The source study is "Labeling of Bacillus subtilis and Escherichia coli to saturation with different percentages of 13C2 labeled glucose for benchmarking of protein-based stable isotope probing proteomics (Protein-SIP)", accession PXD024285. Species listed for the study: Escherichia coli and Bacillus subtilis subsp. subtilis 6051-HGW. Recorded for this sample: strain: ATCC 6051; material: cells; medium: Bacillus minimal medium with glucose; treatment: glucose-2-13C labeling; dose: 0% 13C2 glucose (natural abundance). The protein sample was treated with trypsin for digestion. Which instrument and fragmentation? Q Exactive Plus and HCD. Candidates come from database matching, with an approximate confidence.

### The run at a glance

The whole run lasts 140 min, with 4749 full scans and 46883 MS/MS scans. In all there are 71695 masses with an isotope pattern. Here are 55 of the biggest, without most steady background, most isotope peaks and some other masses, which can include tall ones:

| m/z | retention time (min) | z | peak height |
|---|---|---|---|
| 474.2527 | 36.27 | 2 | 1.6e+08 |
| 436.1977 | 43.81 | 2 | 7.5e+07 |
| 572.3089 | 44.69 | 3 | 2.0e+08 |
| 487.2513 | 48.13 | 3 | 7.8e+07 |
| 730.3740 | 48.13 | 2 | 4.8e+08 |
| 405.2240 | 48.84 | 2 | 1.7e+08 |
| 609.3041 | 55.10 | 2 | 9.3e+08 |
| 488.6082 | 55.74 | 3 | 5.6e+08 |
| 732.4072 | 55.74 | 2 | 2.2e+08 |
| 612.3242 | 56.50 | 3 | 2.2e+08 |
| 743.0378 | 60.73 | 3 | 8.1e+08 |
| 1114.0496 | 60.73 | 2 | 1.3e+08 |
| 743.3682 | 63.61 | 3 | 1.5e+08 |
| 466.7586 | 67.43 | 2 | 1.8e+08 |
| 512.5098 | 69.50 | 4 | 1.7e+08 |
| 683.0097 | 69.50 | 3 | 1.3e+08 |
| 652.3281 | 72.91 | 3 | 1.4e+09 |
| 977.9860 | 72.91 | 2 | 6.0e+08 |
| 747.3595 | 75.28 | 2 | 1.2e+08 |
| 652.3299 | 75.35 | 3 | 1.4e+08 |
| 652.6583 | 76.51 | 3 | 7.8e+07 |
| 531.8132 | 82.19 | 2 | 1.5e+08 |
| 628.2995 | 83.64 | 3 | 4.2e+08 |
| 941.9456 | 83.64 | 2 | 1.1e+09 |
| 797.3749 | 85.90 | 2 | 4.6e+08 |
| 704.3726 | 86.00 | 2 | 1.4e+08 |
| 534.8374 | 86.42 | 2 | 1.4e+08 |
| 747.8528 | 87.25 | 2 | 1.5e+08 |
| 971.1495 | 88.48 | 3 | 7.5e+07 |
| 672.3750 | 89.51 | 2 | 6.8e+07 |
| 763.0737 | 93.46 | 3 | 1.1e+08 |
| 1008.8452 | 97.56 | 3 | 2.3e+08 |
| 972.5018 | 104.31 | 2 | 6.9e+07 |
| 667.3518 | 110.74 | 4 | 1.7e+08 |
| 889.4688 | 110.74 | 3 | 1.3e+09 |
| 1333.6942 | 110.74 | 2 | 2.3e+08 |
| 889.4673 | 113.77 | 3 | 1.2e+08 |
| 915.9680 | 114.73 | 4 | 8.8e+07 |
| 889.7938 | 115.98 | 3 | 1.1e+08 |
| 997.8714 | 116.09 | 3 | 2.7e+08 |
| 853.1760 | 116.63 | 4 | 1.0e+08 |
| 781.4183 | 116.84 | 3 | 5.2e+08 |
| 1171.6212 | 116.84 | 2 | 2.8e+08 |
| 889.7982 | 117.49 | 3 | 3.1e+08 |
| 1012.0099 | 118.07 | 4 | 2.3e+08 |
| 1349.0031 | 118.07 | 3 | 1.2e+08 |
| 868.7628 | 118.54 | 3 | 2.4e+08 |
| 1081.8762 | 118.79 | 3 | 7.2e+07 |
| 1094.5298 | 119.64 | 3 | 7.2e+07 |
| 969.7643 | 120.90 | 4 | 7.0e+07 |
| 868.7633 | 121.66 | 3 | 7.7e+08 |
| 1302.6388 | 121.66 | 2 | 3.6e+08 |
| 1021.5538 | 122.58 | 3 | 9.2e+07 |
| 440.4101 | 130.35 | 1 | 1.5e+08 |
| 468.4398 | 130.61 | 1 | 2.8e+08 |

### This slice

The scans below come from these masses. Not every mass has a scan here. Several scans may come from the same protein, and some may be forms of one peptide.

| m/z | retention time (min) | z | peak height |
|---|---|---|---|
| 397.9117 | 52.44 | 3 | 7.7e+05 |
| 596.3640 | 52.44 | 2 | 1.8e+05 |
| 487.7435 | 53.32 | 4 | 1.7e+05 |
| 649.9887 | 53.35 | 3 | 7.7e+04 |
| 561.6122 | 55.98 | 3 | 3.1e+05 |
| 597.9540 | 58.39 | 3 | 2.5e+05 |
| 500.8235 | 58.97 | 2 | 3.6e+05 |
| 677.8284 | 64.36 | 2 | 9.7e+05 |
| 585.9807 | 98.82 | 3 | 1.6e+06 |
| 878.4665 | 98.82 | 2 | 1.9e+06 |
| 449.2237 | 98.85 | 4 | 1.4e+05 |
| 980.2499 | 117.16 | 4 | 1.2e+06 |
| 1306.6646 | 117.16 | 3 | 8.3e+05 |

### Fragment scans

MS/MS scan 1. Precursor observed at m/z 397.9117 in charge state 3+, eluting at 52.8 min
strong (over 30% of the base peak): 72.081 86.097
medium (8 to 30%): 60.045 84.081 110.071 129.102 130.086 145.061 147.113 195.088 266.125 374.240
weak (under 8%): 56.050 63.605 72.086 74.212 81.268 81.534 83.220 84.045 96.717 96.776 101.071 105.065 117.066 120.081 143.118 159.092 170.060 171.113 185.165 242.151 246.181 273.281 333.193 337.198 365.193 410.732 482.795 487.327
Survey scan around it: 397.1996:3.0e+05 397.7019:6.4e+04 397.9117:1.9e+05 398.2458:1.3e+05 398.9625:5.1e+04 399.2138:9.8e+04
What each peak is: imm(V) = 72.081 | imm(Q-NH3) = 84.045 | imm(K-NH3) = 84.081 | imm(L/I) = 86.097 | imm(Q) = 101.071 | imm(H) = 110.071 | y1-H2O = 129.102 | y1-NH3 = 130.086 | a2 = 143.118 | y1 = 147.113 | b2 = 171.113 | GH internal = 195.088 | LQ internal = 242.151 | y2 = 246.181 | AGH internal = 266.125 | a4 = 337.198 | b4 = 365.193 | y4 = 374.240 | y5 = 487.327
ID: VAGHVLQIGAVK [very high, 99%]
From: Chorismate synthase (aroC, P31104)

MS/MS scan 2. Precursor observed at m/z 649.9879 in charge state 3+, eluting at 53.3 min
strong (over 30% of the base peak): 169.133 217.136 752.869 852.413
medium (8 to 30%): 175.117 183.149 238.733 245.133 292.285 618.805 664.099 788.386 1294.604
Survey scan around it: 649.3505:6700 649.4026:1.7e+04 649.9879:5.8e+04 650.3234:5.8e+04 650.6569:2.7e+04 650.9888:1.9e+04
What each peak is: y1 = 175.117 | a2 = 217.136 | b2 = 245.133 | y12++ = 752.869 | y13++ = 788.386 | y15++ = 852.413 | y10 = 1294.604
ID: IMGAAPITEDEEKEMKR [high, 90%]
From: Chorismate synthase (aroC, P31104)

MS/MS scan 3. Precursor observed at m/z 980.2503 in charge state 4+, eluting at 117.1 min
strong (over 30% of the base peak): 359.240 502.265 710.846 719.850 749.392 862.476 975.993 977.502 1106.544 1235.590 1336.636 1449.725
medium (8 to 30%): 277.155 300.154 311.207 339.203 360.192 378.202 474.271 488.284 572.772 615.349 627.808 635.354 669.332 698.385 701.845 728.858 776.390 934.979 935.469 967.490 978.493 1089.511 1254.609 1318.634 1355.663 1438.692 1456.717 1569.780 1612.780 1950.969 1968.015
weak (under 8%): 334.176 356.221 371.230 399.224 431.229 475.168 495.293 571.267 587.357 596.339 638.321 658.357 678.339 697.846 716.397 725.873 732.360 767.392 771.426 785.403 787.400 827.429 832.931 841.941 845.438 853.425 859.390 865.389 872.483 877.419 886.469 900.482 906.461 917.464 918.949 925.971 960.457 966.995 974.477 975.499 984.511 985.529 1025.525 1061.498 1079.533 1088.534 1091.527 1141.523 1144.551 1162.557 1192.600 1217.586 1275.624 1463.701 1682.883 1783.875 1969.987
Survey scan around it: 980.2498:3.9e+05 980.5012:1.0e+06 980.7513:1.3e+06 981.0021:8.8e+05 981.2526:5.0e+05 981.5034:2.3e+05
What each peak is: b2 = 277.155 | IEG internal = 300.154 | GLY internal = 334.176 | PQL internal = 339.203 | y3 = 359.240 | b3-H2O = 360.192 | b3 = 378.202 | IEGV internal = 399.224 | b4-H2O = 431.229 | TEED internal = 475.168 | y4 = 488.284 | PAGLY internal = 502.265 | b11++ = 571.267 | PAGLYI internal = 615.349 | b12++ = 627.808 | y5 = 635.354 | b13-H2O++ = 669.332 | b13++ = 678.339 | b14-H2O++ = 719.850 | b14++ = 728.858 | y6-NH3 = 732.360 | y6 = 749.392 | b15-H2O++ = 776.390 | b15++ = 785.403 | b16-H2O++ = 832.931 | b16++ = 841.941 | y7-NH3 = 845.438 | b8 = 859.390 | y7 = 862.476 | b17++ = 906.461 | y16-NH3++ = 918.949 | b18-H2O++ = 925.971 | b18++ = 934.979 | y17-H2O++ = 966.995 | y17-NH3++ = 967.490 | b19-H2O++ = 975.499 | y17++ = 975.993 | y8 = 977.502 | b19++ = 984.511 | y18++ = 1025.525 | y9-H2O = 1088.534 | y9-NH3 = 1089.511 | y9 = 1106.544 | b11 = 1141.523 | y10-H2O = 1217.586 | y10 = 1235.590 | b12 = 1254.609 | y11-H2O = 1318.634 | y11 = 1336.636 | b13 = 1355.663 | b14-H2O = 1438.692 | y12 = 1449.725 | b14 = 1456.717 | b15 = 1569.780 | y13 = 1612.780 | b16 = 1682.883 | y17 = 1950.969 | b19 = 1968.015
ID: YLTAGESHGPQLTTIIEGVPAGLYITEEDINFELAR [very high, 99%]
From: Chorismate synthase (aroC, P31104)

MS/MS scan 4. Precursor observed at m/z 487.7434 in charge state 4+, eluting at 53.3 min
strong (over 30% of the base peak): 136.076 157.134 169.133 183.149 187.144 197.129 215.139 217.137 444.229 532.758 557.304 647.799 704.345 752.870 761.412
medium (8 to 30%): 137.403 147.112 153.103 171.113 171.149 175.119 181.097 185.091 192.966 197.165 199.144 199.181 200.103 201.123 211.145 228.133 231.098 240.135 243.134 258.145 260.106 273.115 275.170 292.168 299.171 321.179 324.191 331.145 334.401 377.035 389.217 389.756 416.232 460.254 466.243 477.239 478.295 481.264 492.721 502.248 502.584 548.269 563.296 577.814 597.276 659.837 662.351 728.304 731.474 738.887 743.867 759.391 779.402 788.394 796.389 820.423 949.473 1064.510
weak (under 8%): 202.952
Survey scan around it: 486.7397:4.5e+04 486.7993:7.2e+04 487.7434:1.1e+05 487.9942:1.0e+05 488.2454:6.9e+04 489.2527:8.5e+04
The same neutral mass as scan 2, at another charge and at about the same time. Recurring here: that scan's y1, y12++ and y13++.
What each peak is: y1 = 175.119 | GAA internal = 200.103 | a2 = 217.137 | AAP internal = 240.135 | MGA internal = 260.106 | MGAA internal = 331.145 | a5 = 416.232 | b5 = 444.229 | y7-H2O++ = 466.243 | y12+++ = 502.248 | y12+++ iso1 = 502.584 | y8++ = 532.758 | y4 = 563.296 | y9++ = 597.276 | y10++ = 647.799 | y11++ = 704.345 | y12-H2O++ = 743.867 | y12++ = 752.870 | y13++ = 788.394 | y6 = 820.423 | y7 = 949.473 | y8 = 1064.510
ID: IMGAAPITEDEEKEMKR [very high, 99%]
From: Chorismate synthase (aroC, P31104)

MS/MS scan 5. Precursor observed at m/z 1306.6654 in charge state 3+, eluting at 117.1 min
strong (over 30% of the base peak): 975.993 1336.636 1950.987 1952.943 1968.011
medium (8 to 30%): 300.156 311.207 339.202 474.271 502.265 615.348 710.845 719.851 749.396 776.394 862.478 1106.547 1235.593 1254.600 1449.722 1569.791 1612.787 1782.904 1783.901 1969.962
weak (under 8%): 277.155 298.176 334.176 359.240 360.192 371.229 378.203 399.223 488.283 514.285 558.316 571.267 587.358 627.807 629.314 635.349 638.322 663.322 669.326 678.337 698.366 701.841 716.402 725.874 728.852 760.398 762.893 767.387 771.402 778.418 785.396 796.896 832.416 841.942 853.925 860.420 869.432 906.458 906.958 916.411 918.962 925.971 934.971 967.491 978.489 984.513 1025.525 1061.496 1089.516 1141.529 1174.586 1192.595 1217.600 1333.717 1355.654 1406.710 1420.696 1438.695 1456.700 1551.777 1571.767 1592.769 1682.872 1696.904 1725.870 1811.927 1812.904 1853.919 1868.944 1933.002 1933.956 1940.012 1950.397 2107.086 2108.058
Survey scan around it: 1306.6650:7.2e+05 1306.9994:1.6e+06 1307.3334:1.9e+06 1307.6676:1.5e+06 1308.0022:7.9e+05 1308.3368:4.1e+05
Same neutral mass as scan 3, in a different charge state and at about the same time. Recurring here: scan 3's y9, y10, y11, y12, y13, y17, y17++ and y18++.
What each peak is: b2 = 277.155 | IEG internal = 300.156 | GLY internal = 334.176 | PQL internal = 339.202 | y3 = 359.240 | b3-H2O = 360.192 | b3 = 378.203 | IEGV internal = 399.223 | y4 = 488.283 | PAGLY internal = 502.265 | b11++ = 571.267 | PAGLYI internal = 615.348 | b12++ = 627.807 | y5 = 635.349 | b13-H2O++ = 669.326 | b13++ = 678.337 | b14-H2O++ = 719.851 | b14++ = 728.852 | y6 = 749.396 | b15-H2O++ = 776.394 | b15++ = 785.396 | b16++ = 841.942 | y7 = 862.478 | b17++ = 906.458 | b17++ iso1 = 906.958 | b9 = 916.411 | y16-NH3++ = 918.962 | b18-H2O++ = 925.971 | b18++ = 934.971 | y17-NH3++ = 967.491 | y17++ = 975.993 | b19++ = 984.513 | y18++ = 1025.525 | y9-NH3 = 1089.516 | y9 = 1106.547 | b11 = 1141.529 | y10 = 1235.593 | b12 = 1254.600 | y11 = 1336.636 | b13 = 1355.654 | b27++ = 1406.710 | b14-H2O = 1438.695 | y12 = 1449.722 | b14 = 1456.700 | b15-H2O = 1551.777 | b15 = 1569.791 | y13 = 1612.787 | b16 = 1682.872 | y14 = 1725.870 | y15 = 1782.904 | y15 iso1 = 1783.901 | b17 = 1811.927 | y34-NH3++ = 1812.904 | y16 = 1853.919 | b18 = 1868.944 | y17-NH3 = 1933.956 | a19 = 1940.012 | y17 = 1950.987 | b19 = 1968.011 | y19 = 2107.086
ID: YLTAGESHGPQLTTIIEGVPAGLYITEEDINFELAR [very high, 99%]
From: Chorismate synthase (aroC, P31104)

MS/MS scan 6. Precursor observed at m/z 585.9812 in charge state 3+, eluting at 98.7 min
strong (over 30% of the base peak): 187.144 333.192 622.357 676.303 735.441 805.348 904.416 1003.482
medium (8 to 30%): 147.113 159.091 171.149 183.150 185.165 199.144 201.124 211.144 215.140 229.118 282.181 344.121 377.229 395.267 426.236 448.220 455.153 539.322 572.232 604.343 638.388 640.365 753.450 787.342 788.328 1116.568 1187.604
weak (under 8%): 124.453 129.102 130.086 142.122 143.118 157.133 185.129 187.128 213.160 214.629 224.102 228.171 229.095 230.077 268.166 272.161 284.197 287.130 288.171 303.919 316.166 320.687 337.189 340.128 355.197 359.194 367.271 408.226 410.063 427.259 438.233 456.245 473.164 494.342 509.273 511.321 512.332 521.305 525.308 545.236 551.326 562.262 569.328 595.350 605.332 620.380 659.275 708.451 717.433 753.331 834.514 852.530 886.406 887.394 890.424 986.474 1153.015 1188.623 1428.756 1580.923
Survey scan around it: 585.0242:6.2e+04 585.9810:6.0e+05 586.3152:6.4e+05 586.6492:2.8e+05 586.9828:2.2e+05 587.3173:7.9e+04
What each peak is: y1-H2O = 129.102 | y1-NH3 = 130.086 | y1 = 147.113 | IA-CO internal = 157.133 | imm(W) = 159.091 | VV-CO internal = 171.149 | PI-CO internal = 183.150 | IA internal = 185.129 | LV-CO internal = 185.165 | a2 = 187.144 | VV internal = 199.144 | VE-CO internal = 201.124 | PI internal = 211.144 | LV internal = 213.160 | b2 = 215.140 | NN internal = 229.095 | VE internal = 229.118 | ND internal = 230.077 | b3 = 272.161 | PIA internal = 282.181 | ALV internal = 284.197 | y2-NH3 = 316.166 | y2 = 333.192 | NND internal = 344.121 | LGSP internal = 355.197 | b4 = 359.194 | PIAL internal = 395.267 | b5-H2O = 438.233 | y3 = 448.220 | b5 = 456.245 | ENND internal = 473.164 | y4-NH3 = 545.236 | b6-H2O = 551.326 | y4 = 562.262 | b6 = 569.328 | b7-H2O = 622.357 | b7 = 640.365 | y5-NH3 = 659.275 | y5 = 676.303 | b8-H2O = 735.441 | b8 = 753.450 | y6-H2O = 787.342 | y6-NH3 = 788.328 | y6 = 805.348 | b9-H2O = 834.514 | b9 = 852.530 | y7-H2O = 886.406 | y7-NH3 = 887.394 | y7 = 904.416 | y8 = 1003.482 | y9 = 1116.568 | y10 = 1187.604
ID: TLGSPIALVVENNDWK [very high, 99%]
From: Chorismate synthase (aroC, P31104)

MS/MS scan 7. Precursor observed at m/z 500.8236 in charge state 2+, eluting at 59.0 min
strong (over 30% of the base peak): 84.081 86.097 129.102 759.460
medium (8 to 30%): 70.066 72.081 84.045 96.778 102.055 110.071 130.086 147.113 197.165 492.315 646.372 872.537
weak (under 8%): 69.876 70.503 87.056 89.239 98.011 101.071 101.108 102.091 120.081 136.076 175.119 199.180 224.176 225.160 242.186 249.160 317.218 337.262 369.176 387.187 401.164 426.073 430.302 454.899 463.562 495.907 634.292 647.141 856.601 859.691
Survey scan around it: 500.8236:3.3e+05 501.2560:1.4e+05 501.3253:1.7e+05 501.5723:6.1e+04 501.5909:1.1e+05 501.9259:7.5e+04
What each peak is: imm(E-H2O) = 84.045 | imm(K-NH3) = 84.081 | imm(L/I) = 86.097 | a1 = 101.108 | imm(E) = 102.055 | y1-H2O = 129.102 | y1-NH3 = 130.086 | y1 = 147.113 | b2-H2O = 224.176 | b2-NH3 = 225.160 | b2 = 242.186 | y3 = 317.218 | b3-H2O = 337.262 | SELG internal = 387.187 | y4 = 430.302 | precursor-NH3++ = 492.315 | y6 = 646.372 | y7 = 759.460 | y8 = 872.537
ID: KILSELGIK [very high, 99%]
From: Chorismate synthase (aroC, P31104)

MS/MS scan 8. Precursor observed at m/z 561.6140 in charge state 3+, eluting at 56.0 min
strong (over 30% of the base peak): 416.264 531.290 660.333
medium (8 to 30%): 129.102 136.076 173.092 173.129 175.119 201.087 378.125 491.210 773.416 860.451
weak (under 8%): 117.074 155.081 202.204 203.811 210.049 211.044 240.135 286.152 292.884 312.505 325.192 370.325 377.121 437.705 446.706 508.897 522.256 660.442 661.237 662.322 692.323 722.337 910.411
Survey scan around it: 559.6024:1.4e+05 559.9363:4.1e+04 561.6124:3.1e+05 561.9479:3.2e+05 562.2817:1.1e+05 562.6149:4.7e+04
What each peak is: imm(Y) = 136.076 | a2 = 173.092 | y1 = 175.119 | b2 = 201.087 | y2-NH3 = 286.152 | y3 = 416.264 | b8-H2O++ = 446.706 | KTEY internal = 522.256 | y4 = 531.290 | y5 = 660.333 | b6 = 722.337 | y6 = 773.416 | y7 = 860.451 | b8 = 910.411
ID: AEKTEYTSIEDLQR [very high, 99%]
From: Chorismate synthase (aroC, P31104)

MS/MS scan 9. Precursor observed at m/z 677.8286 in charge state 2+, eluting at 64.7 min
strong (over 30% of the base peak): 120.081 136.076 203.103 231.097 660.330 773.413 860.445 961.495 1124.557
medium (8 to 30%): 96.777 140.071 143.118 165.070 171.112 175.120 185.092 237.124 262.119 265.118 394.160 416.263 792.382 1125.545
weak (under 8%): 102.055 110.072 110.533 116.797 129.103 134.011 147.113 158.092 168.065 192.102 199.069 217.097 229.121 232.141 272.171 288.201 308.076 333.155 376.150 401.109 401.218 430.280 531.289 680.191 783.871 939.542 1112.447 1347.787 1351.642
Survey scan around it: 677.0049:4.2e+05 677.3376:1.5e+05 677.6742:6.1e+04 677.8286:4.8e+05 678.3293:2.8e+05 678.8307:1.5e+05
Relative to scan 8, the neutral mass is about 328.18 Da lighter. Recurring here: scan 8's y1, y3, y4, y5, y6 and y7. Moved by the same mass: scan 8's b6 to 394.160 (b3 here).
What each peak is: imm(E) = 102.055 | imm(Y) = 136.076 | y1-NH3 = 158.092 | y1 = 175.120 | a2 = 203.103 | b2 = 231.097 | YT-CO internal = 237.124 | YT internal = 265.118 | b3-H2O = 376.150 | b3 = 394.160 | y3 = 416.263 | y4 = 531.289 | y5 = 660.330 | y6 = 773.413 | y7 = 860.445 | y8 = 961.495 | y9 = 1124.557
ID: TEYTSIEDLQR [very high, 99%]
From: Chorismate synthase (aroC, P31104)

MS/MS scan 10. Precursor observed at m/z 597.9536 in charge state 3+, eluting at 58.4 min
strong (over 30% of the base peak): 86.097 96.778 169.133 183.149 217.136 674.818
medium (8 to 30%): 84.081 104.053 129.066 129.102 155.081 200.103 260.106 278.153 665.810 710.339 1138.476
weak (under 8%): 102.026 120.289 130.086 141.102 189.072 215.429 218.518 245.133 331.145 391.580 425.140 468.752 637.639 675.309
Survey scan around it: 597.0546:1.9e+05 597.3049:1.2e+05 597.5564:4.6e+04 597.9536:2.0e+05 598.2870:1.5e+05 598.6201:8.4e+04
Relative to scan 2, the neutral mass is about 156.10 Da lighter. Recurring here: that scan's b2. Moved by the same mass, divided by the ion's charge: scan 2's y10 to 1138.476 (y9 here), y12++ to 674.818 (y11++ here), y13++ to 710.339 (y12++ here).
What each peak is: imm(K-NH3) = 84.081 | imm(L/I) = 86.097 | imm(M) = 104.053 | GA internal = 129.066 | y1-H2O = 129.102 | y1-NH3 = 130.086 | GAA internal = 200.103 | a2 = 217.136 | b2 = 245.133 | MGA internal = 260.106 | y2 = 278.153 | MGAA internal = 331.145 | y11-H2O++ = 665.810 | y11++ = 674.818 | y12++ = 710.339 | y9 = 1138.476
ID: IMGAAPITEDEEKEMK [high, 90%]
From: Chorismate synthase (aroC, P31104)

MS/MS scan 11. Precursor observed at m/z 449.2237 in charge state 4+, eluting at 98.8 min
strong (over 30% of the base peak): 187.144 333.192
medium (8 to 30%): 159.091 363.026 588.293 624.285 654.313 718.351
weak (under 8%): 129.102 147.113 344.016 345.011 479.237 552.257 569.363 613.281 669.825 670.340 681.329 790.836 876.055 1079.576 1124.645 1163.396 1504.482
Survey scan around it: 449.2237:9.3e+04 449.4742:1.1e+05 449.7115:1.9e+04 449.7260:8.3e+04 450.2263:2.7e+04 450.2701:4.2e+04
What each peak is: y1-H2O = 129.102 | y1 = 147.113 | imm(W) = 159.091 | a2 = 187.144 | y2 = 333.192 | y10++ = 613.281 | y11++ = 669.825 | y12++ = 718.351
ID: TLGSPIALVVENNDWK with a calcium ion in place of two protons (+37.947 Da) (unlocalised) [low, 40%]
From: Chorismate synthase (aroC, P31104), if the peptide is right

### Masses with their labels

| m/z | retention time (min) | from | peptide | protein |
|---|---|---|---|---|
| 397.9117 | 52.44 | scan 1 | VAGHVLQIGAVK | aroC |
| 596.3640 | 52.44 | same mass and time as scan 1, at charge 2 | VAGHVLQIGAVK | aroC |
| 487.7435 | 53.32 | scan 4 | IMGAAPITEDEEKEMKR | aroC |
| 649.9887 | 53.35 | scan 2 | IMGAAPITEDEEKEMKR | aroC |
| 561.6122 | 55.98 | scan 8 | AEKTEYTSIEDLQR | aroC |
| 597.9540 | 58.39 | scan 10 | IMGAAPITEDEEKEMK | aroC |
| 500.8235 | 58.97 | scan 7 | KILSELGIK | aroC |
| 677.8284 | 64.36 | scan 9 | TEYTSIEDLQR | aroC |
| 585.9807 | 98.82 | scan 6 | TLGSPIALVVENNDWK | aroC |
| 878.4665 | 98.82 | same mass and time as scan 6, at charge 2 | TLGSPIALVVENNDWK | aroC |
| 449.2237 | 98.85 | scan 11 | TLGSPIALVVENNDWK plus a calcium ion in place of two protons (+37.947 Da), site not determined (only a guess) | aroC, if the peptide is right |
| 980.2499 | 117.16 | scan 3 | YLTAGESHGPQLTTIIEGVPAGLYITEEDINFELAR | aroC |
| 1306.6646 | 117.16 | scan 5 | YLTAGESHGPQLTTIIEGVPAGLYITEEDINFELAR | aroC |

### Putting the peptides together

- Scans 1, 2, 3, 4, 5, 6, 7, 8, 9 and 10: 8 peptides of Chorismate synthase (aroC, P31104). These scans cover residues 3-38, 67-82, 87-103 and 150-184 of its 390 residues. Scan 11 may belong here too.